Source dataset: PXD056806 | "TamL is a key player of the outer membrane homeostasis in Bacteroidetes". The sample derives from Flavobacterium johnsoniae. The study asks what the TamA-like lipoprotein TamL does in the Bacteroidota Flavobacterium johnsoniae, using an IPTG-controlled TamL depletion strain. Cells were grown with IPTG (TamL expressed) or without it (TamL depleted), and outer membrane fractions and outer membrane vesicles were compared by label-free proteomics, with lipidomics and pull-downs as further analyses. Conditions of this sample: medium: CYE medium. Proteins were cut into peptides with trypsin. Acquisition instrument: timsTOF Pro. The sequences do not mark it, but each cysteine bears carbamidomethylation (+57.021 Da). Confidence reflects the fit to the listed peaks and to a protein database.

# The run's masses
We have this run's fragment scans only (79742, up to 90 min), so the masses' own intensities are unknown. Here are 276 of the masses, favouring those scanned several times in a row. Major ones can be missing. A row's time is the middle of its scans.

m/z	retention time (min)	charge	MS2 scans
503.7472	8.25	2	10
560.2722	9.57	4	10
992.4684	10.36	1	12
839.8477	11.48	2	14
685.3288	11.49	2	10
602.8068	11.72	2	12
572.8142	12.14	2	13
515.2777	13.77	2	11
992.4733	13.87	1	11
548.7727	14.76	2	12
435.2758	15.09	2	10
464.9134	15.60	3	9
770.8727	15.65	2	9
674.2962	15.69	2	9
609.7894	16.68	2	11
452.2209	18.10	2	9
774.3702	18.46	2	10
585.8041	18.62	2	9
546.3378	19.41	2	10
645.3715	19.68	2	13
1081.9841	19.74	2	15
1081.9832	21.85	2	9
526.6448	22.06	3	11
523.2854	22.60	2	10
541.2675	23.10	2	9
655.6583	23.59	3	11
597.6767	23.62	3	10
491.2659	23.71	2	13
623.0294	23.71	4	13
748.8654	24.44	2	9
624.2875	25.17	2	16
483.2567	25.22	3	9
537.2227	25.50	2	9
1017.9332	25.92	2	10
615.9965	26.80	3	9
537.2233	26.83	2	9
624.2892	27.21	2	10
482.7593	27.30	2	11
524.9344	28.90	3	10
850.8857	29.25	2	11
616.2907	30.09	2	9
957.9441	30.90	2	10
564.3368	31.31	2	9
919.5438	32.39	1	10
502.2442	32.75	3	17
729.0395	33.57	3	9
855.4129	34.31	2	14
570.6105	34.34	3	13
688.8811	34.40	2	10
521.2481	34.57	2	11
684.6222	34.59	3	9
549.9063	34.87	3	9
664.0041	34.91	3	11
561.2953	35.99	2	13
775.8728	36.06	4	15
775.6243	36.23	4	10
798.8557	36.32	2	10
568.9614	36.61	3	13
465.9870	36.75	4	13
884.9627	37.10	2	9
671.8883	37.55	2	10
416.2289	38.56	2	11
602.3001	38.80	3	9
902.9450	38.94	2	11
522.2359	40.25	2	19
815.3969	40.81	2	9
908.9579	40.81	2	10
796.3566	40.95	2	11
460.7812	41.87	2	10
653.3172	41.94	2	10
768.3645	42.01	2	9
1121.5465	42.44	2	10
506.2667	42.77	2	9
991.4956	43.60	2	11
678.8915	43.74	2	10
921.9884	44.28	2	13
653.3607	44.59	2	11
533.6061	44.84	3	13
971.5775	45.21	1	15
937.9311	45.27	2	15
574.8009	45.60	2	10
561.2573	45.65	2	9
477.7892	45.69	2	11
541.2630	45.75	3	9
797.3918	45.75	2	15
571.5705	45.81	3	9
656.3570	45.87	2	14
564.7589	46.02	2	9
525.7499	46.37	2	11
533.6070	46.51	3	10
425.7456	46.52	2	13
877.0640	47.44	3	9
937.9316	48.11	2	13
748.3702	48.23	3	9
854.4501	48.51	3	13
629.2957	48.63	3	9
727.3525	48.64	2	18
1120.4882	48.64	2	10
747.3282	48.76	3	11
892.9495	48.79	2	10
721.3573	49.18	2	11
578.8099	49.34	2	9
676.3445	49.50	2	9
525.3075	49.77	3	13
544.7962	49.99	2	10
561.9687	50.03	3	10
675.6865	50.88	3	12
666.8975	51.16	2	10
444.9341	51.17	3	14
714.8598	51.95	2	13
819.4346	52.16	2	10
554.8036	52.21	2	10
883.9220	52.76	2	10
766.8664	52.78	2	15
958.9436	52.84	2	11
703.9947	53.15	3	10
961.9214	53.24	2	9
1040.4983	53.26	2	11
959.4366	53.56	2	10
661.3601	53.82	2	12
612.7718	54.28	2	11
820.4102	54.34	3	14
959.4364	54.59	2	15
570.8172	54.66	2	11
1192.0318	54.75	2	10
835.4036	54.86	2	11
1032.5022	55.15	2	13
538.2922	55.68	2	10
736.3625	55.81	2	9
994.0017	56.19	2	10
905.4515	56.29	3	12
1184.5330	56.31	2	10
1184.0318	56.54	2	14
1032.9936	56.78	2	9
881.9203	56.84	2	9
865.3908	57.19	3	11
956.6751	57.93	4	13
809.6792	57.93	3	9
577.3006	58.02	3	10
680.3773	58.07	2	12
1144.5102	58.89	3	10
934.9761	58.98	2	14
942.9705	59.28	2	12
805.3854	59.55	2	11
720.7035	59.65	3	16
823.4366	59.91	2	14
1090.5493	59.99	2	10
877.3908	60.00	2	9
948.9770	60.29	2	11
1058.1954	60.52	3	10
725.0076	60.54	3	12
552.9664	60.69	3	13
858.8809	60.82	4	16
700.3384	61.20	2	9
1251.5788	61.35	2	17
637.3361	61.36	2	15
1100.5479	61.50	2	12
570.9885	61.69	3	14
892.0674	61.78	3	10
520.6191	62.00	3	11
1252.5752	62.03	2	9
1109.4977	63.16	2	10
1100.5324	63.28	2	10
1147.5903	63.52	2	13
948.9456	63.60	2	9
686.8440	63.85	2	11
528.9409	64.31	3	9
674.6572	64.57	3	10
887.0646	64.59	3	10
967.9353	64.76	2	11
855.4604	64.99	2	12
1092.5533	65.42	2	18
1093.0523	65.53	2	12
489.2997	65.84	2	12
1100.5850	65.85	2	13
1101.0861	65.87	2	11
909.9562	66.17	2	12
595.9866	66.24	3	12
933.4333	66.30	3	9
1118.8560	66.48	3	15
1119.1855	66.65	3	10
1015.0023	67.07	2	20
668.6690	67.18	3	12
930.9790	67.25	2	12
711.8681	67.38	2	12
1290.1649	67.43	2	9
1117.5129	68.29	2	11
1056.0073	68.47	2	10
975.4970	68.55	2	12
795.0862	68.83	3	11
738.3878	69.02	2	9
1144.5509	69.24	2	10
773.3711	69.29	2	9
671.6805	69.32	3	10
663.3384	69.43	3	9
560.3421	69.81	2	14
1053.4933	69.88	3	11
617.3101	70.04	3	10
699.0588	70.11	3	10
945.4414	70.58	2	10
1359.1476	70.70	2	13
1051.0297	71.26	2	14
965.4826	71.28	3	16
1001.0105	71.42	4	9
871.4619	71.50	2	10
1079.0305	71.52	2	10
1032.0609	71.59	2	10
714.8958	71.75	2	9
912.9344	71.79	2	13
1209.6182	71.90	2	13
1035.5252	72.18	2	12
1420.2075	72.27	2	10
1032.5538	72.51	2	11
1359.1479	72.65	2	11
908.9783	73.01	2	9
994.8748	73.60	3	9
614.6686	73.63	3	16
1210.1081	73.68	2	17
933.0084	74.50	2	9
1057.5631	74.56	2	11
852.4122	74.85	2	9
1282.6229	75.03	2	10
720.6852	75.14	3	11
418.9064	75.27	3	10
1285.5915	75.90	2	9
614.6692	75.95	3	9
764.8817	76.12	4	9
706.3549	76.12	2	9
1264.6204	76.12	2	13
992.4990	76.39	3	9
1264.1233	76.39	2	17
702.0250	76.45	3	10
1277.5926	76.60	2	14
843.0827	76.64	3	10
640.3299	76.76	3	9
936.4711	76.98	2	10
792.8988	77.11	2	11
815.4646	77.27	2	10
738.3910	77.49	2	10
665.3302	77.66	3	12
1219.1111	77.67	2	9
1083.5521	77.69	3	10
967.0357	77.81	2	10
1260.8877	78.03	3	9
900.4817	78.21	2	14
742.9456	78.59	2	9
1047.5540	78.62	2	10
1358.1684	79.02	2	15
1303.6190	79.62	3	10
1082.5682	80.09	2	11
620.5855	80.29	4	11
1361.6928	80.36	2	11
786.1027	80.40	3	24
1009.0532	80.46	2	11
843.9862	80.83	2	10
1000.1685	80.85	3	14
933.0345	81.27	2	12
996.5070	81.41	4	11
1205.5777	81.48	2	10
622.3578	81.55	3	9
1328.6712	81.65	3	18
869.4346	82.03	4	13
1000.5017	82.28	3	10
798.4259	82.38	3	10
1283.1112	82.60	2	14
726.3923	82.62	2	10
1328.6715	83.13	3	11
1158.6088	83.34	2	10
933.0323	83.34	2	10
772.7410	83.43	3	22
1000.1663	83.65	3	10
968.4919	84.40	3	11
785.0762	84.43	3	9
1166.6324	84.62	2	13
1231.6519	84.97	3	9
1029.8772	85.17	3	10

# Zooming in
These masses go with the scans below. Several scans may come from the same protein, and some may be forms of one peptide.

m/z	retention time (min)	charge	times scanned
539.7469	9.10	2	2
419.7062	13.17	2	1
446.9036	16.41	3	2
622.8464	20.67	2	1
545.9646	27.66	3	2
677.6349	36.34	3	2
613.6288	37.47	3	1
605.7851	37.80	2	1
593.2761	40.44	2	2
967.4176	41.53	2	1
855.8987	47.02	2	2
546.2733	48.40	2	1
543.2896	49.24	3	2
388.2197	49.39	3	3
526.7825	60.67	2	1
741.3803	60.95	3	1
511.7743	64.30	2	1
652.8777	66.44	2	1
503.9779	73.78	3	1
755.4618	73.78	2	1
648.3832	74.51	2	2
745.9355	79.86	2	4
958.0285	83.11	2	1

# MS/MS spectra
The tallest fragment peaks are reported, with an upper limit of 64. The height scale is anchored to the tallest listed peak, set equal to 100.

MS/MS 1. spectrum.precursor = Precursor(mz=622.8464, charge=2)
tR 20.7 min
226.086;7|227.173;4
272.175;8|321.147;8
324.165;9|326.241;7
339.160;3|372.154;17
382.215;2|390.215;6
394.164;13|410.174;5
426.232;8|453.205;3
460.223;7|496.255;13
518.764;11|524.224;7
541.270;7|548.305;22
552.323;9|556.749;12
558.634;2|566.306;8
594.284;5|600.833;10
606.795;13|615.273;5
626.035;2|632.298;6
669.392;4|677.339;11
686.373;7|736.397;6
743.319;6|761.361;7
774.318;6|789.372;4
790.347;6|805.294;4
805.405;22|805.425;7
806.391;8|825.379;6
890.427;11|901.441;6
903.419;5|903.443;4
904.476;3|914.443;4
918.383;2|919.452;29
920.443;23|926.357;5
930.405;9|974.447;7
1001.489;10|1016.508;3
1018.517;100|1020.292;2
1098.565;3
Shortlist:
1) LIVNGAETQTAK (prob. 50%)
2) IIVNGAETQTAK (prob. 50%)
I/L variants: identical fragment masses.
Protein: tRNA uridine(34) hydroxylase (trhO, A0A1J7BUH6)
Fragment matches for the first candidate:
226.086;7 = unassigned|227.173;4 = b2
272.175;8 = unassigned|321.147;8 = unassigned
324.165;9 = unassigned|326.241;7 = b3
339.160;3 = unassigned|372.154;17 = unassigned
382.215;2 = unassigned|390.215;6 = unassigned
394.164;13 = unassigned|410.174;5 = unassigned
426.232;8 = unassigned|453.205;3 = unassigned
460.223;7 = y9(2+)|496.255;13 = unassigned
518.764;11 = unassigned|524.224;7 = unassigned
541.270;7 = unassigned|548.305;22 = y5
552.323;9 = unassigned|556.749;12 = unassigned
558.634;2 = unassigned|566.306;8 = y11(2+)
594.284;5 = unassigned|600.833;10 = unassigned
606.795;13 = unassigned|615.273;5 = unassigned
626.035;2 = unassigned|632.298;6 = unassigned
669.392;4 = unassigned|677.339;11 = y6
686.373;7 = unassigned|736.397;6 = unassigned
743.319;6 = unassigned|761.361;7 = unassigned
774.318;6 = unassigned|789.372;4 = unassigned
790.347;6 = unassigned|805.294;4 = unassigned
805.405;22 = y8|805.425;7 = unassigned
806.391;8 = unassigned|825.379;6 = unassigned
890.427;11 = unassigned|901.441;6 = y9-H2O
903.419;5 = unassigned|903.443;4 = unassigned
904.476;3 = unassigned|914.443;4 = unassigned
918.383;2 = unassigned|919.452;29 = y9
920.443;23 = unassigned|926.357;5 = unassigned
930.405;9 = unassigned|974.447;7 = unassigned
1001.489;10 = y10-NH3|1016.508;3 = unassigned
1018.517;100 = y10|1020.292;2 = unassigned
1098.565;3 = b11

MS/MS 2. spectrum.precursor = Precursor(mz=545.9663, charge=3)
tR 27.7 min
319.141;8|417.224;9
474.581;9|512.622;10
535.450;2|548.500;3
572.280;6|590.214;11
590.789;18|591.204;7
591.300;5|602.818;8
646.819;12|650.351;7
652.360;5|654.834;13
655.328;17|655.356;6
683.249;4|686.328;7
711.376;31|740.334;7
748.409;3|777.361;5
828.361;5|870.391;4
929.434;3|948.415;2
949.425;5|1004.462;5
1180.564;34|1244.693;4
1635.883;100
Shortlist:
1) TILKGTGDNYIRER (prob. 60%)
Protein: Quinol:cytochrome c oxidoreductase quinone-binding subunit 1 (SAMN05444388_101279, A0A1M6RBZ0), if the peptide is right
Fragment matches:
319.141;8 = unassigned|417.224;9 = y6-NH3(2+)
474.581;9 = unassigned|512.622;10 = unassigned
535.450;2 = unassigned|548.500;3 = unassigned
572.280;6 = unassigned|590.214;11 = unassigned
590.789;18 = y10(2+)|591.204;7 = unassigned
591.300;5 = unassigned|602.818;8 = unassigned
646.819;12 = unassigned|650.351;7 = unassigned
652.360;5 = unassigned|654.834;13 = y11(2+)
655.328;17 = unassigned|655.356;6 = unassigned
683.249;4 = unassigned|686.328;7 = unassigned
711.376;31 = y12(2+)|740.334;7 = unassigned
748.409;3 = unassigned|777.361;5 = unassigned
828.361;5 = unassigned|870.391;4 = unassigned
929.434;3 = unassigned|948.415;2 = unassigned
949.425;5 = unassigned|1004.462;5 = unassigned
1180.564;34 = y10|1244.693;4 = unassigned
1635.883;100 = precursor

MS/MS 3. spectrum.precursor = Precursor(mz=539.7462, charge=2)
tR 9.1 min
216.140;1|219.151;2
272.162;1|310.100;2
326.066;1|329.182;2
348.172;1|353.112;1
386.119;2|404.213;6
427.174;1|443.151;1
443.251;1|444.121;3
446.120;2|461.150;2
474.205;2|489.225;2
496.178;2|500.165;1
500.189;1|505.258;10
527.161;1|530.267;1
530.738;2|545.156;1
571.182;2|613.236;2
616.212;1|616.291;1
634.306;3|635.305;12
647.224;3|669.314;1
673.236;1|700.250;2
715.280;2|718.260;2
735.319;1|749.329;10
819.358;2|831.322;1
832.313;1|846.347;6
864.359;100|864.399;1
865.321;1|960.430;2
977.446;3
Shortlist:
1) TIDDETGEAK (prob. 99%)
Protein: DUF2147 domain-containing protein (BKM63_14835, A0A1J7CQ59)
Fragment matches:
216.140;1 = unassigned|219.151;2 = unassigned
272.162;1 = unassigned|310.100;2 = unassigned
326.066;1 = unassigned|329.182;2 = y3-H2O
348.172;1 = unassigned|353.112;1 = unassigned
386.119;2 = unassigned|404.213;6 = y4
427.174;1 = b4-H2O|443.151;1 = unassigned
443.251;1 = unassigned|444.121;3 = unassigned
446.120;2 = unassigned|461.150;2 = int(DDET)
474.205;2 = unassigned|489.225;2 = y9(2+)
496.178;2 = unassigned|500.165;1 = unassigned
500.189;1 = unassigned|505.258;10 = y5
527.161;1 = unassigned|530.267;1 = unassigned
530.738;2 = precursor-H2O(2+)|545.156;1 = unassigned
571.182;2 = unassigned|613.236;2 = unassigned
616.212;1 = unassigned|616.291;1 = y6-H2O
634.306;3 = y6|635.305;12 = unassigned
647.224;3 = unassigned|669.314;1 = unassigned
673.236;1 = unassigned|700.250;2 = unassigned
715.280;2 = unassigned|718.260;2 = unassigned
735.319;1 = unassigned|749.329;10 = y7
819.358;2 = unassigned|831.322;1 = unassigned
832.313;1 = unassigned|846.347;6 = y8-H2O
864.359;100 = y8|864.399;1 = unassigned
865.321;1 = unassigned|960.430;2 = y9-NH3
977.446;3 = y9

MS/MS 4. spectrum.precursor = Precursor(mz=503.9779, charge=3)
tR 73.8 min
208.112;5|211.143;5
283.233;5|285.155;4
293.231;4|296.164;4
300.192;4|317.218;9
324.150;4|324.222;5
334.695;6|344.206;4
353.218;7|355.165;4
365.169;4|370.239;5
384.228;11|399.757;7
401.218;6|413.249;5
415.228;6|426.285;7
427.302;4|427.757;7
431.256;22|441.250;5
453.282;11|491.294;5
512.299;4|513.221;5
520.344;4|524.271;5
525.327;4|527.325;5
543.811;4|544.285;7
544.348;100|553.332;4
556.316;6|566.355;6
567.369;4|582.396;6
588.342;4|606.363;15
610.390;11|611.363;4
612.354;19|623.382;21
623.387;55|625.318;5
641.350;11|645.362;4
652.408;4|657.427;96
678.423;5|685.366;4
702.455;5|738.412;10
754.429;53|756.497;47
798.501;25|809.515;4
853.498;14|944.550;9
Shortlist:
1) NKPILGMVIINGLK (prob. 99%)
Protein: DUF2147 domain-containing protein (BKM63_14835, A0A1J7CQ59)
Fragment matches:
208.112;5 = unassigned|211.143;5 = int(PI)
283.233;5 = unassigned|285.155;4 = int(ING)
293.231;4 = unassigned|296.164;4 = unassigned
300.192;4 = y3-NH3|317.218;9 = y3
324.150;4 = unassigned|324.222;5 = unassigned
334.695;6 = unassigned|344.206;4 = unassigned
353.218;7 = unassigned|355.165;4 = unassigned
365.169;4 = unassigned|370.239;5 = y7-NH3(2+)
384.228;11 = unassigned|399.757;7 = unassigned
401.218;6 = unassigned|413.249;5 = y4-H2O
415.228;6 = unassigned|426.285;7 = unassigned
427.302;4 = unassigned|427.757;7 = unassigned
431.256;22 = y4|441.250;5 = unassigned
453.282;11 = b4|491.294;5 = unassigned
512.299;4 = unassigned|513.221;5 = unassigned
520.344;4 = unassigned|524.271;5 = unassigned
525.327;4 = unassigned|527.325;5 = y5-NH3
543.811;4 = unassigned|544.285;7 = unassigned
544.348;100 = y5|553.332;4 = unassigned
556.316;6 = unassigned|566.355;6 = unassigned
567.369;4 = unassigned|582.396;6 = unassigned
588.342;4 = unassigned|606.363;15 = b6-NH3
610.390;11 = unassigned|611.363;4 = int(PILGMV)
612.354;19 = unassigned|623.382;21 = unassigned
623.387;55 = b6|625.318;5 = unassigned
641.350;11 = unassigned|645.362;4 = unassigned
652.408;4 = unassigned|657.427;96 = y6
678.423;5 = unassigned|685.366;4 = unassigned
702.455;5 = unassigned|738.412;10 = unassigned
754.429;53 = b7|756.497;47 = y7
798.501;25 = unassigned|809.515;4 = unassigned
853.498;14 = b8|944.550;9 = y9

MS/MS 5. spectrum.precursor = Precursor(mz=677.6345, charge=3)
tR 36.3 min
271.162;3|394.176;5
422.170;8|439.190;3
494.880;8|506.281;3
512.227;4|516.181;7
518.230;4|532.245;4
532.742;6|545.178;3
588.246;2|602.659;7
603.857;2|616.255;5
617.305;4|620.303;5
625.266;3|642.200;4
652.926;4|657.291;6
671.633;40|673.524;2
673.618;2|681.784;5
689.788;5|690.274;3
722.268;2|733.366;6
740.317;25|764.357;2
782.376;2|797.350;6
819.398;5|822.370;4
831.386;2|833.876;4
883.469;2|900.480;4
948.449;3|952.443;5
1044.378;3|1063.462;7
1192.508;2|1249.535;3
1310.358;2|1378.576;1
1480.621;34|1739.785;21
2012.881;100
Shortlist:
1) QYFLTEGEDENDDTAKR (prob. 99%)
Protein: Ca2+:H+ antiporter (SAMN05444388_11716, A0A1M5VE37)
Fragment matches:
271.162;3 = unassigned|394.176;5 = unassigned
422.170;8 = b3-NH3|439.190;3 = b3
494.880;8 = unassigned|506.281;3 = unassigned
512.227;4 = unassigned|516.181;7 = unassigned
518.230;4 = unassigned|532.245;4 = y9(2+)
532.742;6 = unassigned|545.178;3 = unassigned
588.246;2 = y10-NH3(2+)|602.659;7 = unassigned
603.857;2 = unassigned|616.255;5 = y11-H2O(2+)
617.305;4 = unassigned|620.303;5 = unassigned
625.266;3 = y11(2+)|642.200;4 = unassigned
652.926;4 = unassigned|657.291;6 = unassigned
671.633;40 = precursor-H2O(3+)|673.524;2 = unassigned
673.618;2 = unassigned|681.784;5 = unassigned
689.788;5 = y12(2+)|690.274;3 = unassigned
722.268;2 = unassigned|733.366;6 = unassigned
740.317;25 = y13(2+)|764.357;2 = b6-H2O
782.376;2 = b6|797.350;6 = unassigned
819.398;5 = y7|822.370;4 = b7-NH3
831.386;2 = unassigned|833.876;4 = unassigned
883.469;2 = unassigned|900.480;4 = unassigned
948.449;3 = y8|952.443;5 = unassigned
1044.378;3 = unassigned|1063.462;7 = y9
1192.508;2 = y10|1249.535;3 = y11
1310.358;2 = unassigned|1378.576;1 = y12
1480.621;34 = unassigned|1739.785;21 = y15
2012.881;100 = unassigned

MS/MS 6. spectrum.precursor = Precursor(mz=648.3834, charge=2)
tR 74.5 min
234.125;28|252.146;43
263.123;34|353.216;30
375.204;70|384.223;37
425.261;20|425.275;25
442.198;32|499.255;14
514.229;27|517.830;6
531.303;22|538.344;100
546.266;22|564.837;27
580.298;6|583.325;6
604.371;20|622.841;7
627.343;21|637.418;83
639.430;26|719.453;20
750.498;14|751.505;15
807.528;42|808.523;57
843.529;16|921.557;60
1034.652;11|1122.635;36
Shortlist:
1) NFLNGLVIHLR (prob. 99%)
Protein: Uncharacterized protein (Fjoh_2166, A5FHW7)
Fragment matches:
234.125;28 = a2|252.146;43 = unassigned
263.123;34 = unassigned|353.216;30 = unassigned
375.204;70 = b3|384.223;37 = int(NGLV)
425.261;20 = y3|425.275;25 = unassigned
442.198;32 = unassigned|499.255;14 = unassigned
514.229;27 = unassigned|517.830;6 = y9(2+)
531.303;22 = unassigned|538.344;100 = y4
546.266;22 = b5|564.837;27 = unassigned
580.298;6 = unassigned|583.325;6 = unassigned
604.371;20 = unassigned|622.841;7 = unassigned
627.343;21 = unassigned|637.418;83 = y5
639.430;26 = unassigned|719.453;20 = unassigned
750.498;14 = y6|751.505;15 = unassigned
807.528;42 = y7|808.523;57 = unassigned
843.529;16 = unassigned|921.557;60 = y8
1034.652;11 = y9|1122.635;36 = unassigned

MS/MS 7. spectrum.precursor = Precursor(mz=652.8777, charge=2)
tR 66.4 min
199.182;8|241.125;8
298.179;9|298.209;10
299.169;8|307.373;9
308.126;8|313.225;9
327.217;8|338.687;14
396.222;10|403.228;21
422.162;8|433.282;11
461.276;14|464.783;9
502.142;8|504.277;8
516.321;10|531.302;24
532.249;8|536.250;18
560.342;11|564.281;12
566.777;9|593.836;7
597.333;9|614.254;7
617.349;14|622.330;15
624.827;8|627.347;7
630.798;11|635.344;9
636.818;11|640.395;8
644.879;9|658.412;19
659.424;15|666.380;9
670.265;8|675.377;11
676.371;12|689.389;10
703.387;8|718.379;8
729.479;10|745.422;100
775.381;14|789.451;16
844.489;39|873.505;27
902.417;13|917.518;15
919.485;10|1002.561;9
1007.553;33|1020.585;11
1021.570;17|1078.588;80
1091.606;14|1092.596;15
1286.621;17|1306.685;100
Shortlist:
1) ILAYVGAITVER (prob. 90%)
Protein: Phospholipid/glycerol acyltransferase domain-containing protein (SAMN05444388_105142, A0A1M5NVM8)
Fragment matches:
199.182;8 = a2|241.125;8 = unassigned
298.179;9 = unassigned|298.209;10 = b3
299.169;8 = unassigned|307.373;9 = unassigned
308.126;8 = unassigned|313.225;9 = unassigned
327.217;8 = unassigned|338.687;14 = unassigned
396.222;10 = unassigned|403.228;21 = y3
422.162;8 = unassigned|433.282;11 = a4
461.276;14 = b4|464.783;9 = unassigned
502.142;8 = unassigned|504.277;8 = y4
516.321;10 = unassigned|531.302;24 = unassigned
532.249;8 = unassigned|536.250;18 = unassigned
560.342;11 = b5|564.281;12 = unassigned
566.777;9 = unassigned|593.836;7 = unassigned
597.333;9 = unassigned|614.254;7 = unassigned
617.349;14 = unassigned|622.330;15 = unassigned
624.827;8 = unassigned|627.347;7 = unassigned
630.798;11 = unassigned|635.344;9 = unassigned
636.818;11 = unassigned|640.395;8 = unassigned
644.879;9 = unassigned|658.412;19 = unassigned
659.424;15 = unassigned|666.380;9 = unassigned
670.265;8 = unassigned|675.377;11 = unassigned
676.371;12 = unassigned|689.389;10 = unassigned
703.387;8 = unassigned|718.379;8 = unassigned
729.479;10 = unassigned|745.422;100 = y7
775.381;14 = unassigned|789.451;16 = unassigned
844.489;39 = y8|873.505;27 = unassigned
902.417;13 = unassigned|917.518;15 = unassigned
919.485;10 = unassigned|1002.561;9 = unassigned
1007.553;33 = y9|1020.585;11 = unassigned
1021.570;17 = unassigned|1078.588;80 = y10
1091.606;14 = unassigned|1092.596;15 = unassigned
1286.621;17 = unassigned|1306.685;100 = unassigned

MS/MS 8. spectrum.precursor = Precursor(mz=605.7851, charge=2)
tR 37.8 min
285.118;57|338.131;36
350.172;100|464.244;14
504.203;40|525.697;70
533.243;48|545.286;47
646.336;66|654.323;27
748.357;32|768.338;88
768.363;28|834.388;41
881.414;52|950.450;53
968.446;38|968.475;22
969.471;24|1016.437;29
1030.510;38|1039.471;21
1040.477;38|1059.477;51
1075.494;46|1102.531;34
Shortlist:
1) GNASLDYDDLK (prob. 90%)
Protein: DUF748 domain-containing protein (BKM63_03865, A0A1J7BXH7)
Fragment matches:
285.118;57 = unassigned|338.131;36 = unassigned
350.172;100 = unassigned|464.244;14 = unassigned
504.203;40 = unassigned|525.697;70 = unassigned
533.243;48 = unassigned|545.286;47 = unassigned
646.336;66 = unassigned|654.323;27 = unassigned
748.357;32 = unassigned|768.338;88 = y6
768.363;28 = unassigned|834.388;41 = unassigned
881.414;52 = y7|950.450;53 = y8-H2O
968.446;38 = y8|968.475;22 = unassigned
969.471;24 = unassigned|1016.437;29 = unassigned
1030.510;38 = unassigned|1039.471;21 = unassigned
1040.477;38 = unassigned|1059.477;51 = unassigned
1075.494;46 = unassigned|1102.531;34 = unassigned

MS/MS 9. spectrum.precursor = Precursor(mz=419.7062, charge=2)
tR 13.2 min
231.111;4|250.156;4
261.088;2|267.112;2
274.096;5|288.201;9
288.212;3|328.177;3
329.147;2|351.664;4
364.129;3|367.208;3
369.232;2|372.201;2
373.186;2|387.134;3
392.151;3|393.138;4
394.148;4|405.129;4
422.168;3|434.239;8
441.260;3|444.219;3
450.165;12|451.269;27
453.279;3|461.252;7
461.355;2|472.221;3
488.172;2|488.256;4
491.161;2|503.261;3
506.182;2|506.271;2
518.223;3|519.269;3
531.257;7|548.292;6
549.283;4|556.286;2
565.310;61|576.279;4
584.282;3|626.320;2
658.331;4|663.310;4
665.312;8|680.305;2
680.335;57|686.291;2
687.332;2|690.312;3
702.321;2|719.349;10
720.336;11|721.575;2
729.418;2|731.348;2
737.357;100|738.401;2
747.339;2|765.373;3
Shortlist:
1) TGDNYIR (prob. 99%)
Protein: Quinol:cytochrome c oxidoreductase quinone-binding subunit 1 (SAMN05444388_101279, A0A1M6RBZ0)
Fragment matches:
231.111;4 = unassigned|250.156;4 = unassigned
261.088;2 = unassigned|267.112;2 = unassigned
274.096;5 = unassigned|288.201;9 = y2
288.212;3 = unassigned|328.177;3 = unassigned
329.147;2 = unassigned|351.664;4 = unassigned
364.129;3 = unassigned|367.208;3 = unassigned
369.232;2 = unassigned|372.201;2 = unassigned
373.186;2 = unassigned|387.134;3 = unassigned
392.151;3 = unassigned|393.138;4 = int(DNY)
394.148;4 = unassigned|405.129;4 = unassigned
422.168;3 = unassigned|434.239;8 = y3-NH3
441.260;3 = unassigned|444.219;3 = unassigned
450.165;12 = unassigned|451.269;27 = y3
453.279;3 = unassigned|461.252;7 = unassigned
461.355;2 = unassigned|472.221;3 = unassigned
488.172;2 = unassigned|488.256;4 = unassigned
491.161;2 = unassigned|503.261;3 = unassigned
506.182;2 = unassigned|506.271;2 = unassigned
518.223;3 = unassigned|519.269;3 = unassigned
531.257;7 = unassigned|548.292;6 = unassigned
549.283;4 = unassigned|556.286;2 = unassigned
565.310;61 = y4|576.279;4 = unassigned
584.282;3 = unassigned|626.320;2 = unassigned
658.331;4 = unassigned|663.310;4 = y5-NH3
665.312;8 = unassigned|680.305;2 = unassigned
680.335;57 = y5|686.291;2 = unassigned
687.332;2 = unassigned|690.312;3 = unassigned
702.321;2 = unassigned|719.349;10 = y6-H2O
720.336;11 = y6-NH3|721.575;2 = unassigned
729.418;2 = unassigned|731.348;2 = unassigned
737.357;100 = y6|738.401;2 = unassigned
747.339;2 = unassigned|765.373;3 = unassigned

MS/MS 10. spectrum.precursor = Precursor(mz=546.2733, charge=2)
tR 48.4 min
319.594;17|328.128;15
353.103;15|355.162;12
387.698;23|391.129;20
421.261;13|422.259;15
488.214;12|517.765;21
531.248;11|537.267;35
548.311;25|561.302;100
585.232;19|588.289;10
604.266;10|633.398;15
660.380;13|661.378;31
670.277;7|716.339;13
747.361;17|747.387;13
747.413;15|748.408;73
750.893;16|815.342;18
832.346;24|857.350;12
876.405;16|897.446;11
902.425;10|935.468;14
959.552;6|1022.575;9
Shortlist:
1) GTGESVWDIK (prob. 99%)
Protein: ABC transporter related (Fjoh_2622, A5FGL8)
Fragment matches:
319.594;17 = unassigned|328.128;15 = unassigned
353.103;15 = unassigned|355.162;12 = unassigned
387.698;23 = unassigned|391.129;20 = unassigned
421.261;13 = unassigned|422.259;15 = unassigned
488.214;12 = unassigned|517.765;21 = y9(2+)
531.248;11 = b6|537.267;35 = precursor-H2O(2+)
548.311;25 = unassigned|561.302;100 = y4
585.232;19 = unassigned|588.289;10 = unassigned
604.266;10 = unassigned|633.398;15 = unassigned
660.380;13 = y5|661.378;31 = unassigned
670.277;7 = unassigned|716.339;13 = unassigned
747.361;17 = unassigned|747.387;13 = unassigned
747.413;15 = y6|748.408;73 = unassigned
750.893;16 = unassigned|815.342;18 = unassigned
832.346;24 = b8|857.350;12 = unassigned
876.405;16 = unassigned|897.446;11 = unassigned
902.425;10 = unassigned|935.468;14 = unassigned
959.552;6 = unassigned|1022.575;9 = unassigned

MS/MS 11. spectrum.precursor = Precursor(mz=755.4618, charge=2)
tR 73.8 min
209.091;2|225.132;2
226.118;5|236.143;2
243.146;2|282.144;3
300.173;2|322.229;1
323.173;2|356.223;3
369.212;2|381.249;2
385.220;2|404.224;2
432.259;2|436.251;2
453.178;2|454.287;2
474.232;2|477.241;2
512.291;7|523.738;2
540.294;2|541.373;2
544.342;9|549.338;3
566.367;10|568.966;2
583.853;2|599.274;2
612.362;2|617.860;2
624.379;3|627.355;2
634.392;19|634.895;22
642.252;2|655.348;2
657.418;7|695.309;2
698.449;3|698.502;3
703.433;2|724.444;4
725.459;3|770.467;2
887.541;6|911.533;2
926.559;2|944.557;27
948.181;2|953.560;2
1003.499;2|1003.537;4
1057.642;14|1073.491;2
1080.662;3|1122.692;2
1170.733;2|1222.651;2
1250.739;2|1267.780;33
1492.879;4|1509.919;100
Same neutral mass as scan 4, in a different charge state and at about the same time. Recurring here: scan 4's y5, y6 and y9.
Shortlist:
1) NKPILGMVIINGLK (prob. 99%)
Protein: DUF2147 domain-containing protein (BKM63_14835, A0A1J7CQ59)
Fragment matches:
209.091;2 = unassigned|225.132;2 = b2-H2O
226.118;5 = b2-NH3|236.143;2 = unassigned
243.146;2 = b2|282.144;3 = unassigned
300.173;2 = unassigned|322.229;1 = unassigned
323.173;2 = b3-NH3|356.223;3 = unassigned
369.212;2 = unassigned|381.249;2 = int(PILG)
385.220;2 = unassigned|404.224;2 = unassigned
432.259;2 = unassigned|436.251;2 = b4-NH3
453.178;2 = unassigned|454.287;2 = unassigned
474.232;2 = unassigned|477.241;2 = unassigned
512.291;7 = int(PILGM)|523.738;2 = unassigned
540.294;2 = unassigned|541.373;2 = unassigned
544.342;9 = y5|549.338;3 = b5-NH3
566.367;10 = b5|568.966;2 = unassigned
583.853;2 = unassigned|599.274;2 = unassigned
612.362;2 = unassigned|617.860;2 = unassigned
624.379;3 = unassigned|627.355;2 = unassigned
634.392;19 = y12(2+)|634.895;22 = y12(2+) 13C
642.252;2 = unassigned|655.348;2 = unassigned
657.418;7 = y6|695.309;2 = unassigned
698.449;3 = y13(2+)|698.502;3 = unassigned
703.433;2 = unassigned|724.444;4 = unassigned
725.459;3 = unassigned|770.467;2 = unassigned
887.541;6 = y8|911.533;2 = unassigned
926.559;2 = unassigned|944.557;27 = y9
948.181;2 = unassigned|953.560;2 = unassigned
1003.499;2 = unassigned|1003.537;4 = unassigned
1057.642;14 = y10|1073.491;2 = unassigned
1080.662;3 = unassigned|1122.692;2 = unassigned
1170.733;2 = y11|1222.651;2 = unassigned
1250.739;2 = b12|1267.780;33 = y12
1492.879;4 = unassigned|1509.919;100 = precursor

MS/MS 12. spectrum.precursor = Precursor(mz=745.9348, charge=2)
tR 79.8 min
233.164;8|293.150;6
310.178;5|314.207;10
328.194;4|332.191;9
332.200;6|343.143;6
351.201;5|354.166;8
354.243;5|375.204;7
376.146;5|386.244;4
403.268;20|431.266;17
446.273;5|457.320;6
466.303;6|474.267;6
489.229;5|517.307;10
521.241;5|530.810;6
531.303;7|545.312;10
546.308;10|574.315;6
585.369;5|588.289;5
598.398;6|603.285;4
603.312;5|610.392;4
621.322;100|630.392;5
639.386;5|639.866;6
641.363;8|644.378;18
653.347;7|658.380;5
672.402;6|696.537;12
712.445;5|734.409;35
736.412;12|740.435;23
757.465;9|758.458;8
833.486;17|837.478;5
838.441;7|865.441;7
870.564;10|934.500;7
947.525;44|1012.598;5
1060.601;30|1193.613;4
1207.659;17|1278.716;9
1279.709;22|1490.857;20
Shortlist:
1) IVAFLNVIPDYVK (prob. 99%)
Protein: Phosphatidylglycerol lysyltransferase (SAMN05444388_104400, A0A1M5N2N8)
Fragment matches:
233.164;8 = unassigned|293.150;6 = unassigned
310.178;5 = unassigned|314.207;10 = unassigned
328.194;4 = unassigned|332.191;9 = unassigned
332.200;6 = int(AFL)|343.143;6 = unassigned
351.201;5 = unassigned|354.166;8 = unassigned
354.243;5 = unassigned|375.204;7 = int(FLN)
376.146;5 = unassigned|386.244;4 = unassigned
403.268;20 = unassigned|431.266;17 = b4
446.273;5 = unassigned|457.320;6 = unassigned
466.303;6 = unassigned|474.267;6 = y8(2+)
489.229;5 = unassigned|517.307;10 = unassigned
521.241;5 = unassigned|530.810;6 = y9(2+)
531.303;7 = unassigned|545.312;10 = unassigned
546.308;10 = unassigned|574.315;6 = unassigned
585.369;5 = unassigned|588.289;5 = unassigned
598.398;6 = unassigned|603.285;4 = unassigned
603.312;5 = y5-H2O|610.392;4 = unassigned
621.322;100 = y5|630.392;5 = unassigned
639.386;5 = unassigned|639.866;6 = y11(2+)
641.363;8 = b6-NH3|644.378;18 = unassigned
653.347;7 = unassigned|658.380;5 = b6
672.402;6 = unassigned|696.537;12 = unassigned
712.445;5 = unassigned|734.409;35 = y6
736.412;12 = unassigned|740.435;23 = b7-NH3
757.465;9 = b7|758.458;8 = unassigned
833.486;17 = y7|837.478;5 = unassigned
838.441;7 = unassigned|865.441;7 = unassigned
870.564;10 = b8|934.500;7 = unassigned
947.525;44 = y8|1012.598;5 = unassigned
1060.601;30 = y9|1193.613;4 = unassigned
1207.659;17 = y10|1278.716;9 = y11
1279.709;22 = unassigned|1490.857;20 = unassigned

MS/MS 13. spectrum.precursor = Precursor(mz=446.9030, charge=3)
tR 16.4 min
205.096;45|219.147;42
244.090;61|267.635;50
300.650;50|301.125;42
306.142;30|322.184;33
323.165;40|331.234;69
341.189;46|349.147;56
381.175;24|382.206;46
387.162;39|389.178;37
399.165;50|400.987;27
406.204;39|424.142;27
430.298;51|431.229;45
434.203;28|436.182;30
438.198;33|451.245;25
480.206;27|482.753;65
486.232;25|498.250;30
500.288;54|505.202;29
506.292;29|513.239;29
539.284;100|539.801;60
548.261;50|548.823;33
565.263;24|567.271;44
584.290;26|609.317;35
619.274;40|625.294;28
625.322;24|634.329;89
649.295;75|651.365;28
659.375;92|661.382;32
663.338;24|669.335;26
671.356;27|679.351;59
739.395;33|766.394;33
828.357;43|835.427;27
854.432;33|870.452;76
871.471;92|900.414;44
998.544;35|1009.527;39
Shortlist:
1) ENPKNPNDVLAK (prob. 98%)
Protein: Uncharacterized protein (Fjoh_2166, A5FHW7)
Fragment matches:
205.096;45 = unassigned|219.147;42 = unassigned
244.090;61 = b2|267.635;50 = unassigned
300.650;50 = unassigned|301.125;42 = unassigned
306.142;30 = unassigned|322.184;33 = unassigned
323.165;40 = unassigned|331.234;69 = y3
341.189;46 = unassigned|349.147;56 = unassigned
381.175;24 = unassigned|382.206;46 = unassigned
387.162;39 = unassigned|389.178;37 = b7-NH3(2+)
399.165;50 = unassigned|400.987;27 = unassigned
406.204;39 = unassigned|424.142;27 = unassigned
430.298;51 = y4|431.229;45 = unassigned
434.203;28 = unassigned|436.182;30 = unassigned
438.198;33 = unassigned|451.245;25 = unassigned
480.206;27 = unassigned|482.753;65 = unassigned
486.232;25 = unassigned|498.250;30 = unassigned
500.288;54 = unassigned|505.202;29 = unassigned
506.292;29 = unassigned|513.239;29 = unassigned
539.284;100 = unassigned|539.801;60 = y10-NH3(2+)
548.261;50 = unassigned|548.823;33 = unassigned
565.263;24 = b5-H2O|567.271;44 = unassigned
584.290;26 = unassigned|609.317;35 = unassigned
619.274;40 = unassigned|625.294;28 = unassigned
625.322;24 = unassigned|634.329;89 = unassigned
649.295;75 = unassigned|651.365;28 = unassigned
659.375;92 = y6|661.382;32 = unassigned
663.338;24 = unassigned|669.335;26 = unassigned
671.356;27 = unassigned|679.351;59 = unassigned
739.395;33 = y7-NH3|766.394;33 = unassigned
828.357;43 = unassigned|835.427;27 = unassigned
854.432;33 = unassigned|870.452;76 = y8
871.471;92 = unassigned|900.414;44 = unassigned
998.544;35 = y9|1009.527;39 = unassigned

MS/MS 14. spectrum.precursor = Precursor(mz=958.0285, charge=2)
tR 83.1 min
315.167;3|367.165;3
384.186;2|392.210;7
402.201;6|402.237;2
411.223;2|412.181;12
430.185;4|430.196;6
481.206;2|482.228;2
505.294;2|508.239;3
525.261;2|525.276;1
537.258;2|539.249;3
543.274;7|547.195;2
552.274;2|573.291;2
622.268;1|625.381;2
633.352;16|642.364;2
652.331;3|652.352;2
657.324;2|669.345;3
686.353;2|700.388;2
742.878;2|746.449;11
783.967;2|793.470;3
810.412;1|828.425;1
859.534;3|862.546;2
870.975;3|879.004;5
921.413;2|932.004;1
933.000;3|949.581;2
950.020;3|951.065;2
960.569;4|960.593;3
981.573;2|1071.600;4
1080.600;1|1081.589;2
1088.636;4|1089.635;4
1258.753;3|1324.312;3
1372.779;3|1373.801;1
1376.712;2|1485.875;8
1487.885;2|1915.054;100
Shortlist: no reliable match

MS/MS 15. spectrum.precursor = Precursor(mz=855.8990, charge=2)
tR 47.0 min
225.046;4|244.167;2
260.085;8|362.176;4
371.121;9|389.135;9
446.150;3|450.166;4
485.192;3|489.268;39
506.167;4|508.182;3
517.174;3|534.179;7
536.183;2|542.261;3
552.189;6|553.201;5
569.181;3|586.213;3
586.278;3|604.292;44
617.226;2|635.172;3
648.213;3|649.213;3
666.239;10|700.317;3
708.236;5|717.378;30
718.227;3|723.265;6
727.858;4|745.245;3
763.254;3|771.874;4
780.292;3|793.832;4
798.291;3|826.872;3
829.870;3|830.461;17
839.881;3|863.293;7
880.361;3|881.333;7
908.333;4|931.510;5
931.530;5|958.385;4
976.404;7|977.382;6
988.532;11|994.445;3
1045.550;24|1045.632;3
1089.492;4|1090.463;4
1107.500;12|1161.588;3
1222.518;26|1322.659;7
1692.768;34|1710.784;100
Shortlist:
1) DGSEYNGGTILDPTSGK (prob. 99%)
Protein: DUF2147 domain-containing protein (BKM63_14835, A0A1J7CQ59)
Fragment matches:
225.046;4 = unassigned|244.167;2 = unassigned
260.085;8 = b3|362.176;4 = unassigned
371.121;9 = b4-H2O|389.135;9 = b4
446.150;3 = unassigned|450.166;4 = unassigned
485.192;3 = unassigned|489.268;39 = y5
506.167;4 = unassigned|508.182;3 = unassigned
517.174;3 = unassigned|534.179;7 = b5-H2O
536.183;2 = unassigned|542.261;3 = unassigned
552.189;6 = b5|553.201;5 = unassigned
569.181;3 = unassigned|586.213;3 = unassigned
586.278;3 = y6-H2O|604.292;44 = y6
617.226;2 = unassigned|635.172;3 = unassigned
648.213;3 = unassigned|649.213;3 = b6-NH3
666.239;10 = b6|700.317;3 = unassigned
708.236;5 = unassigned|717.378;30 = y7
718.227;3 = unassigned|723.265;6 = b7
727.858;4 = unassigned|745.245;3 = unassigned
763.254;3 = b8-NH3|771.874;4 = unassigned
780.292;3 = b8|793.832;4 = unassigned
798.291;3 = unassigned|826.872;3 = unassigned
829.870;3 = unassigned|830.461;17 = y8
839.881;3 = unassigned|863.293;7 = unassigned
880.361;3 = unassigned|881.333;7 = b9
908.333;4 = unassigned|931.510;5 = y9
931.530;5 = unassigned|958.385;4 = unassigned
976.404;7 = b10-H2O|977.382;6 = b10-NH3
988.532;11 = y10|994.445;3 = unassigned
1045.550;24 = y11|1045.632;3 = unassigned
1089.492;4 = b11-H2O|1090.463;4 = b11-NH3
1107.500;12 = b11|1161.588;3 = unassigned
1222.518;26 = b12|1322.659;7 = y13
1692.768;34 = unassigned|1710.784;100 = precursor

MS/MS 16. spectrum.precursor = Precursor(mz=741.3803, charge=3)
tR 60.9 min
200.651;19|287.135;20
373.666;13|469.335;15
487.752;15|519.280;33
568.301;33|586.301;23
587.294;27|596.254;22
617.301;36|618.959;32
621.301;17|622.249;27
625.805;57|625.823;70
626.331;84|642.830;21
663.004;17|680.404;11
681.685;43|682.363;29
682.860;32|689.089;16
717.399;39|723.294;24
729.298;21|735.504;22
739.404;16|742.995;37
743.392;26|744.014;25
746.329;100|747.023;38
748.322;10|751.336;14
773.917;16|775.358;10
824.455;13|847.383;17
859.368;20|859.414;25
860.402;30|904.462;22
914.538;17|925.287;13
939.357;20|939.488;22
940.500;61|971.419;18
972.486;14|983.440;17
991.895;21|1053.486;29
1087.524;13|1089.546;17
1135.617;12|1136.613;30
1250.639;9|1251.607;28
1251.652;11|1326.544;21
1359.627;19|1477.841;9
Shortlist:
1) VVIRPDSGDPVDIICGNPNGK (prob. 90%)
Protein: Nicotinamide phosphoribosyltransferase (BKM63_04895, A0A1J7BY22)
Fragment matches:
200.651;19 = unassigned|287.135;20 = unassigned
373.666;13 = y7(2+)|469.335;15 = unassigned
487.752;15 = unassigned|519.280;33 = unassigned
568.301;33 = b11(2+)|586.301;23 = y6
587.294;27 = unassigned|596.254;22 = unassigned
617.301;36 = b12-NH3(2+)|618.959;32 = unassigned
621.301;17 = unassigned|622.249;27 = unassigned
625.805;57 = unassigned|625.823;70 = b12(2+)
626.331;84 = unassigned|642.830;21 = unassigned
663.004;17 = unassigned|680.404;11 = b6
681.685;43 = unassigned|682.363;29 = b13(2+)
682.860;32 = b13(2+) 13C|689.089;16 = unassigned
717.399;39 = unassigned|723.294;24 = unassigned
729.298;21 = y7-NH3|735.504;22 = unassigned
739.404;16 = unassigned|742.995;37 = unassigned
743.392;26 = unassigned|744.014;25 = unassigned
746.329;100 = y7|747.023;38 = unassigned
748.322;10 = unassigned|751.336;14 = unassigned
773.917;16 = unassigned|775.358;10 = unassigned
824.455;13 = b8|847.383;17 = unassigned
859.368;20 = unassigned|859.414;25 = y8
860.402;30 = unassigned|904.462;22 = b17(2+)
914.538;17 = unassigned|925.287;13 = unassigned
939.357;20 = unassigned|939.488;22 = b9
940.500;61 = unassigned|971.419;18 = unassigned
972.486;14 = y9|983.440;17 = unassigned
991.895;21 = unassigned|1053.486;29 = unassigned
1087.524;13 = y10|1089.546;17 = unassigned
1135.617;12 = b11|1136.613;30 = unassigned
1250.639;9 = b12|1251.607;28 = unassigned
1251.652;11 = b12 13C|1326.544;21 = unassigned
1359.627;19 = unassigned|1477.841;9 = unassigned

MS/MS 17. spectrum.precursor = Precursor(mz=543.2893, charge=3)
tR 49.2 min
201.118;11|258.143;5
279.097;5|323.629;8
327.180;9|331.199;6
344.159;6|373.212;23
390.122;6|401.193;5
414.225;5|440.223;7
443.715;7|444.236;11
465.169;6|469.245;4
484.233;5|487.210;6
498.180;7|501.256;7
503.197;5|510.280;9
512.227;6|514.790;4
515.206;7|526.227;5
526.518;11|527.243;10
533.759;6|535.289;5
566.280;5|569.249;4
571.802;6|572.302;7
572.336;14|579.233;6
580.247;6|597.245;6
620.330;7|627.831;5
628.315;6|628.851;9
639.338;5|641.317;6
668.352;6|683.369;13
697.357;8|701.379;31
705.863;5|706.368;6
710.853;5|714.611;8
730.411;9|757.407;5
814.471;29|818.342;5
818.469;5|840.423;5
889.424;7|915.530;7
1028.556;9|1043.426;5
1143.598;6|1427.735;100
Shortlist:
1) TVGDLNDVIEKAPEK (prob. 99%)
Protein: Permease YjgP/YjgQ family protein (Fjoh_0044, A5FNY9)
Fragment matches:
201.118;11 = unassigned|258.143;5 = b3
279.097;5 = unassigned|323.629;8 = unassigned
327.180;9 = unassigned|331.199;6 = unassigned
344.159;6 = unassigned|373.212;23 = unassigned
390.122;6 = unassigned|401.193;5 = unassigned
414.225;5 = unassigned|440.223;7 = unassigned
443.715;7 = unassigned|444.236;11 = unassigned
465.169;6 = unassigned|469.245;4 = unassigned
484.233;5 = unassigned|487.210;6 = unassigned
498.180;7 = unassigned|501.256;7 = unassigned
503.197;5 = unassigned|510.280;9 = unassigned
512.227;6 = unassigned|514.790;4 = unassigned
515.206;7 = unassigned|526.227;5 = unassigned
526.518;11 = unassigned|527.243;10 = unassigned
533.759;6 = unassigned|535.289;5 = unassigned
566.280;5 = unassigned|569.249;4 = unassigned
571.802;6 = y10(2+)|572.302;7 = y10(2+) 13C
572.336;14 = y5|579.233;6 = unassigned
580.247;6 = unassigned|597.245;6 = unassigned
620.330;7 = unassigned|627.831;5 = unassigned
628.315;6 = unassigned|628.851;9 = unassigned
639.338;5 = unassigned|641.317;6 = unassigned
668.352;6 = unassigned|683.369;13 = y6-H2O
697.357;8 = unassigned|701.379;31 = y6
705.863;5 = y13-NH3(2+)|706.368;6 = y13-NH3(2+) 13C
710.853;5 = unassigned|714.611;8 = unassigned
730.411;9 = unassigned|757.407;5 = unassigned
814.471;29 = y7|818.342;5 = unassigned
818.469;5 = unassigned|840.423;5 = unassigned
889.424;7 = unassigned|915.530;7 = unassigned
1028.556;9 = y9|1043.426;5 = unassigned
1143.598;6 = unassigned|1427.735;100 = y13

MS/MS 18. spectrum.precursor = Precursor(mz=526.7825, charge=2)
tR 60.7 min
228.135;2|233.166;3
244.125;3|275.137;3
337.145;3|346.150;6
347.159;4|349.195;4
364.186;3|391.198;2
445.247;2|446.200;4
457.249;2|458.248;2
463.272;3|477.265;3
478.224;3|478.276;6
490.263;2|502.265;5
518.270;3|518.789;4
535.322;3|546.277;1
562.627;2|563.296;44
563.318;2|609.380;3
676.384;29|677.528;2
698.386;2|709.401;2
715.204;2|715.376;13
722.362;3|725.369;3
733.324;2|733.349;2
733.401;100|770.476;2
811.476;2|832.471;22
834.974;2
Shortlist:
1) GYVGISIMGR (prob. 45%)
2) GYVGISLMGR (prob. 45%)
I/L variants: identical fragment masses.
Protein: DUF2147 domain-containing protein (BKM63_14835, A0A1J7CQ59)
Fragment matches for the first candidate:
228.135;2 = unassigned|233.166;3 = unassigned
244.125;3 = unassigned|275.137;3 = unassigned
337.145;3 = unassigned|346.150;6 = y3-NH3
347.159;4 = unassigned|349.195;4 = unassigned
364.186;3 = unassigned|391.198;2 = unassigned
445.247;2 = int(ISIM)|446.200;4 = unassigned
457.249;2 = unassigned|458.248;2 = unassigned
463.272;3 = unassigned|477.265;3 = unassigned
478.224;3 = unassigned|478.276;6 = unassigned
490.263;2 = b5|502.265;5 = unassigned
518.270;3 = precursor-NH3(2+)|518.789;4 = unassigned
535.322;3 = unassigned|546.277;1 = unassigned
562.627;2 = unassigned|563.296;44 = y5
563.318;2 = unassigned|609.380;3 = unassigned
676.384;29 = y6|677.528;2 = unassigned
698.386;2 = unassigned|709.401;2 = unassigned
715.204;2 = unassigned|715.376;13 = unassigned
722.362;3 = unassigned|725.369;3 = unassigned
733.324;2 = unassigned|733.349;2 = unassigned
733.401;100 = y7|770.476;2 = unassigned
811.476;2 = unassigned|832.471;22 = y8
834.974;2 = unassigned

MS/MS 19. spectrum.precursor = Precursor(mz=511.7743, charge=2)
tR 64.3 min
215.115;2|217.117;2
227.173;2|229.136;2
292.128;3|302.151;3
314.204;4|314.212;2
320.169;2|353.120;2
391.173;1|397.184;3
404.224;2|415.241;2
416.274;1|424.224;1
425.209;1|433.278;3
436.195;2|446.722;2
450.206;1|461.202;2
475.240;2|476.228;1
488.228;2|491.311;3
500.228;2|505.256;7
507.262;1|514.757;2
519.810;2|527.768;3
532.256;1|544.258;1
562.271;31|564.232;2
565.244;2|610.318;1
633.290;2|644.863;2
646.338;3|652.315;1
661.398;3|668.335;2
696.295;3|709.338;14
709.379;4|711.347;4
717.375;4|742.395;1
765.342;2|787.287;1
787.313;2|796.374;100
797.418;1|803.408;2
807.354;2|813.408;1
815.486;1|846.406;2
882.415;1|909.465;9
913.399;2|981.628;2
Shortlist:
1) ILSFGWSGR (prob. 99%)
Protein: Quinol:cytochrome c oxidoreductase quinone-binding subunit 1 (SAMN05444388_101279, A0A1M6RBZ0)
Fragment matches:
215.115;2 = y2-NH3|217.117;2 = unassigned
227.173;2 = b2|229.136;2 = unassigned
292.128;3 = int(SFG)|302.151;3 = y3-NH3
314.204;4 = b3|314.212;2 = unassigned
320.169;2 = unassigned|353.120;2 = unassigned
391.173;1 = int(FGW)|397.184;3 = unassigned
404.224;2 = unassigned|415.241;2 = unassigned
416.274;1 = unassigned|424.224;1 = unassigned
425.209;1 = unassigned|433.278;3 = unassigned
436.195;2 = unassigned|446.722;2 = y8-NH3(2+)
450.206;1 = unassigned|461.202;2 = unassigned
475.240;2 = unassigned|476.228;1 = unassigned
488.228;2 = y4-NH3|491.311;3 = unassigned
500.228;2 = unassigned|505.256;7 = y4
507.262;1 = unassigned|514.757;2 = unassigned
519.810;2 = unassigned|527.768;3 = unassigned
532.256;1 = unassigned|544.258;1 = y5-H2O
562.271;31 = y5|564.232;2 = unassigned
565.244;2 = unassigned|610.318;1 = unassigned
633.290;2 = unassigned|644.863;2 = unassigned
646.338;3 = unassigned|652.315;1 = unassigned
661.398;3 = unassigned|668.335;2 = unassigned
696.295;3 = unassigned|709.338;14 = y6
709.379;4 = unassigned|711.347;4 = unassigned
717.375;4 = unassigned|742.395;1 = unassigned
765.342;2 = unassigned|787.287;1 = unassigned
787.313;2 = unassigned|796.374;100 = y7
797.418;1 = unassigned|803.408;2 = unassigned
807.354;2 = unassigned|813.408;1 = unassigned
815.486;1 = unassigned|846.406;2 = unassigned
882.415;1 = unassigned|909.465;9 = y8
913.399;2 = unassigned|981.628;2 = unassigned

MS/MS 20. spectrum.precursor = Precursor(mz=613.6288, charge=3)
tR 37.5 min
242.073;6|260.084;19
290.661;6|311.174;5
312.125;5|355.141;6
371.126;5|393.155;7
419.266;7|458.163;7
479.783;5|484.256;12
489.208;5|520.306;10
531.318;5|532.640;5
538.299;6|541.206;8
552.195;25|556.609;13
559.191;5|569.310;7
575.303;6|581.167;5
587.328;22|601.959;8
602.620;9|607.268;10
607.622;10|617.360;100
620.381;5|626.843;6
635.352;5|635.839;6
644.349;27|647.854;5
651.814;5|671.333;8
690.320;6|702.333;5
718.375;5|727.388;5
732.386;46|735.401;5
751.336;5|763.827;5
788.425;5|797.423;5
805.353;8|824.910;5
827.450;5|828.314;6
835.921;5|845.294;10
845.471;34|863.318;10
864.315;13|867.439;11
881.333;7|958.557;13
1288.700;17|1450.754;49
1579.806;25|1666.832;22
Against scan 15, this peptide measures about 128.08 Da heavier. The peaks in common include that scan's b3, b5 and b9. Shifted by that mass: scan 15's y5 to 617.360 (y6 here), y6 to 732.386 (y7 here), y7 to 845.471 (y8 here), y8 to 958.557 (y9 here), y13 to 1450.754 (y14 here).
Shortlist:
1) DGSEYNGGTILDPTSGKK (prob. 99%)
Protein: DUF2147 domain-containing protein (BKM63_14835, A0A1J7CQ59)
Fragment matches:
242.073;6 = b3-H2O|260.084;19 = b3
290.661;6 = unassigned|311.174;5 = unassigned
312.125;5 = unassigned|355.141;6 = unassigned
371.126;5 = b4-H2O|393.155;7 = unassigned
419.266;7 = y4|458.163;7 = unassigned
479.783;5 = y9(2+)|484.256;12 = unassigned
489.208;5 = unassigned|520.306;10 = y5
531.318;5 = unassigned|532.640;5 = unassigned
538.299;6 = unassigned|541.206;8 = unassigned
552.195;25 = b5|556.609;13 = unassigned
559.191;5 = unassigned|569.310;7 = unassigned
575.303;6 = unassigned|581.167;5 = unassigned
587.328;22 = y12(2+)|601.959;8 = unassigned
602.620;9 = unassigned|607.268;10 = unassigned
607.622;10 = precursor-H2O(3+)|617.360;100 = y6
620.381;5 = unassigned|626.843;6 = unassigned
635.352;5 = y13-H2O(2+)|635.839;6 = y13-NH3(2+)
644.349;27 = y13(2+)|647.854;5 = unassigned
651.814;5 = unassigned|671.333;8 = unassigned
690.320;6 = unassigned|702.333;5 = unassigned
718.375;5 = unassigned|727.388;5 = unassigned
732.386;46 = y7|735.401;5 = unassigned
751.336;5 = unassigned|763.827;5 = unassigned
788.425;5 = unassigned|797.423;5 = unassigned
805.353;8 = unassigned|824.910;5 = y16-H2O(2+)
827.450;5 = y8-H2O|828.314;6 = unassigned
835.921;5 = unassigned|845.294;10 = unassigned
845.471;34 = y8|863.318;10 = b9-H2O
864.315;13 = b9-NH3|867.439;11 = unassigned
881.333;7 = b9|958.557;13 = y9
1288.700;17 = unassigned|1450.754;49 = y14
1579.806;25 = y15|1666.832;22 = y16

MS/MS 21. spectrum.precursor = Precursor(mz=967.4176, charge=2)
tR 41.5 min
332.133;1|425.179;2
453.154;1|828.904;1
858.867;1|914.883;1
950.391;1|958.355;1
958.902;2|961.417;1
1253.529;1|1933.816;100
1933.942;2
Shortlist:
1) AEDHPNYMECGDQVLR (prob. 60%)
Protein: Uncharacterized protein (Fjoh_2166, A5FHW7), if the peptide is right
Fragment matches:
332.133;1 = unassigned|425.179;2 = unassigned
453.154;1 = unassigned|828.904;1 = unassigned
858.867;1 = y14-NH3(2+)|914.883;1 = unassigned
950.391;1 = unassigned|958.355;1 = b8
958.902;2 = precursor-NH3(2+)|961.417;1 = unassigned
1253.529;1 = y10-NH3|1933.816;100 = precursor
1933.942;2 = unassigned

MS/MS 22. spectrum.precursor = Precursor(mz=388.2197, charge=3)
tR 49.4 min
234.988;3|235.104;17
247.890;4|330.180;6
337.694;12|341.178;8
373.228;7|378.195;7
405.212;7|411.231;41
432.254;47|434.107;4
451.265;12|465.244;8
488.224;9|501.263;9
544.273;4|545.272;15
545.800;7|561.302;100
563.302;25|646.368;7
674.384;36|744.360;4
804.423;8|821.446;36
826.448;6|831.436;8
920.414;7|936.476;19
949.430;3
Shortlist:
1) LIDFIEKER (prob. 99%)
Protein: Permease YjgP/YjgQ family protein (Fjoh_0044, A5FNY9)
Fragment matches:
234.988;3 = unassigned|235.104;17 = unassigned
247.890;4 = unassigned|330.180;6 = unassigned
337.694;12 = y5(2+)|341.178;8 = unassigned
373.228;7 = unassigned|378.195;7 = unassigned
405.212;7 = unassigned|411.231;41 = y6(2+)
432.254;47 = y3|434.107;4 = unassigned
451.265;12 = unassigned|465.244;8 = unassigned
488.224;9 = unassigned|501.263;9 = unassigned
544.273;4 = y4-NH3|545.272;15 = unassigned
545.800;7 = unassigned|561.302;100 = y4
563.302;25 = unassigned|646.368;7 = unassigned
674.384;36 = y5|744.360;4 = unassigned
804.423;8 = y6-NH3|821.446;36 = y6
826.448;6 = unassigned|831.436;8 = unassigned
920.414;7 = unassigned|936.476;19 = y7
949.430;3 = unassigned

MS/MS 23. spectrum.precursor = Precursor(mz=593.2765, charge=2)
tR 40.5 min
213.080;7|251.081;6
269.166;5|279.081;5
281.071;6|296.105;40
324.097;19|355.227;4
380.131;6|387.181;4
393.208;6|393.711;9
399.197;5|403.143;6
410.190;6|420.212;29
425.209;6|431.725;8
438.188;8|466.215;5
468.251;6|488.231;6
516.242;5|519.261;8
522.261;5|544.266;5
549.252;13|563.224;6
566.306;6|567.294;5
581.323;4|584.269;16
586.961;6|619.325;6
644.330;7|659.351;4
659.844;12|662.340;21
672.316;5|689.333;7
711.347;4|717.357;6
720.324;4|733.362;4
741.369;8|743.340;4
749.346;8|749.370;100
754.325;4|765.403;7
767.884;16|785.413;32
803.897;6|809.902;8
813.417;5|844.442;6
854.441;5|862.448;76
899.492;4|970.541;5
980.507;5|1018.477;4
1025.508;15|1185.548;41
Shortlist:
1) CYISLESADK (prob. 99%)
Protein: DUF2147 domain-containing protein (BKM63_14835, A0A1J7CQ59)
Fragment matches:
213.080;7 = unassigned|251.081;6 = unassigned
269.166;5 = unassigned|279.081;5 = unassigned
281.071;6 = unassigned|296.105;40 = a2
324.097;19 = b2|355.227;4 = unassigned
380.131;6 = unassigned|387.181;4 = unassigned
393.208;6 = unassigned|393.711;9 = unassigned
399.197;5 = unassigned|403.143;6 = int(ESAD)
410.190;6 = unassigned|420.212;29 = y4
425.209;6 = unassigned|431.725;8 = y8(2+)
438.188;8 = unassigned|466.215;5 = unassigned
468.251;6 = unassigned|488.231;6 = unassigned
516.242;5 = unassigned|519.261;8 = unassigned
522.261;5 = unassigned|544.266;5 = unassigned
549.252;13 = y5|563.224;6 = unassigned
566.306;6 = unassigned|567.294;5 = unassigned
581.323;4 = unassigned|584.269;16 = precursor-H2O(2+)
586.961;6 = unassigned|619.325;6 = unassigned
644.330;7 = y6-H2O|659.351;4 = unassigned
659.844;12 = unassigned|662.340;21 = y6
672.316;5 = unassigned|689.333;7 = unassigned
711.347;4 = unassigned|717.357;6 = unassigned
720.324;4 = unassigned|733.362;4 = unassigned
741.369;8 = unassigned|743.340;4 = unassigned
749.346;8 = unassigned|749.370;100 = y7
754.325;4 = unassigned|765.403;7 = unassigned
767.884;16 = unassigned|785.413;32 = unassigned
803.897;6 = unassigned|809.902;8 = unassigned
813.417;5 = unassigned|844.442;6 = y8-H2O
854.441;5 = unassigned|862.448;76 = y8
899.492;4 = unassigned|970.541;5 = unassigned
980.507;5 = unassigned|1018.477;4 = unassigned
1025.508;15 = y9|1185.548;41 = precursor

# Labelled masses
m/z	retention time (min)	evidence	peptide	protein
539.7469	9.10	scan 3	TIDDETGEAK	DUF2147 domain-containing protein (A0A1J7CQ59)
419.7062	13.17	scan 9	TGDNYIR	Quinol:cytochrome c oxidoreductase quinone-binding subunit 1 (A0A1M6RBZ0)
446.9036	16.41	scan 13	ENPKNPNDVLAK	Uncharacterized protein (A5FHW7)
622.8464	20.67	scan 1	LIVNGAETQTAK (I or L uncertain)	trhO
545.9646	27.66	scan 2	TILKGTGDNYIRER (uncertain)	Quinol:cytochrome c oxidoreductase quinone-binding subunit 1 (A0A1M6RBZ0), if the peptide is right
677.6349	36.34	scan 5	QYFLTEGEDENDDTAKR	Ca2+:H+ antiporter (A0A1M5VE37)
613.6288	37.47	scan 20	DGSEYNGGTILDPTSGKK	DUF2147 domain-containing protein (A0A1J7CQ59)
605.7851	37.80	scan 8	GNASLDYDDLK	DUF748 domain-containing protein (A0A1J7BXH7)
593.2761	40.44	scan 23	CYISLESADK	DUF2147 domain-containing protein (A0A1J7CQ59)
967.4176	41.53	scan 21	AEDHPNYMECGDQVLR (uncertain)	Uncharacterized protein (A5FHW7), if the peptide is right
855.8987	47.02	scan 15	DGSEYNGGTILDPTSGK	DUF2147 domain-containing protein (A0A1J7CQ59)
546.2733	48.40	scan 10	GTGESVWDIK	ABC transporter related (A5FGL8)
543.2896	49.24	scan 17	TVGDLNDVIEKAPEK	Permease YjgP/YjgQ family protein (A5FNY9)
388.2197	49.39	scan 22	LIDFIEKER	Permease YjgP/YjgQ family protein (A5FNY9)
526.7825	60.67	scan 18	GYVGISIMGR (I or L uncertain)	DUF2147 domain-containing protein (A0A1J7CQ59)
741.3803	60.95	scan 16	VVIRPDSGDPVDIICGNPNGK	Nicotinamide phosphoribosyltransferase (A0A1J7BY22)
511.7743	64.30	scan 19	ILSFGWSGR	Quinol:cytochrome c oxidoreductase quinone-binding subunit 1 (A0A1M6RBZ0)
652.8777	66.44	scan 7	ILAYVGAITVER	Phospholipid/glycerol acyltransferase domain-containing protein (A0A1M5NVM8)
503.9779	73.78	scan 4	NKPILGMVIINGLK	DUF2147 domain-containing protein (A0A1J7CQ59)
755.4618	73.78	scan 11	NKPILGMVIINGLK	DUF2147 domain-containing protein (A0A1J7CQ59)
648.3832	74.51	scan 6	NFLNGLVIHLR	Uncharacterized protein (A5FHW7)
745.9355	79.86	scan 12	IVAFLNVIPDYVK	Phosphatidylglycerol lysyltransferase (A0A1M5N2N8)
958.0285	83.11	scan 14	unknown	-

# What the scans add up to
- Scans 3, 4, 11, 15, 18, 20 and 23: 6 peptides of DUF2147 domain-containing protein (BKM63_14835, A0A1J7CQ59). These scans cover residues 28-37, 75-88, 90-107, 110-119 and 124-133 of its 142 residues.
- Scans 6 and 13: 2 peptides of Uncharacterized protein (Fjoh_2166, A5FHW7). These scans cover residues 59-69 and 73-84 of its 154 residues. Scan 21 may belong here too.
- Scans 9 and 19: 2 peptides of Quinol:cytochrome c oxidoreductase quinone-binding subunit 1 (SAMN05444388_101279, A0A1M6RBZ0). These scans cover residues 205-213 and 450-456 of its 466 residues. Scan 2 may belong here too.
- Scans 17 and 22: 2 peptides of Permease YjgP/YjgQ family protein (Fjoh_0044, A5FNY9). These scans cover residues 215-229 and 255-263 of its 362 residues.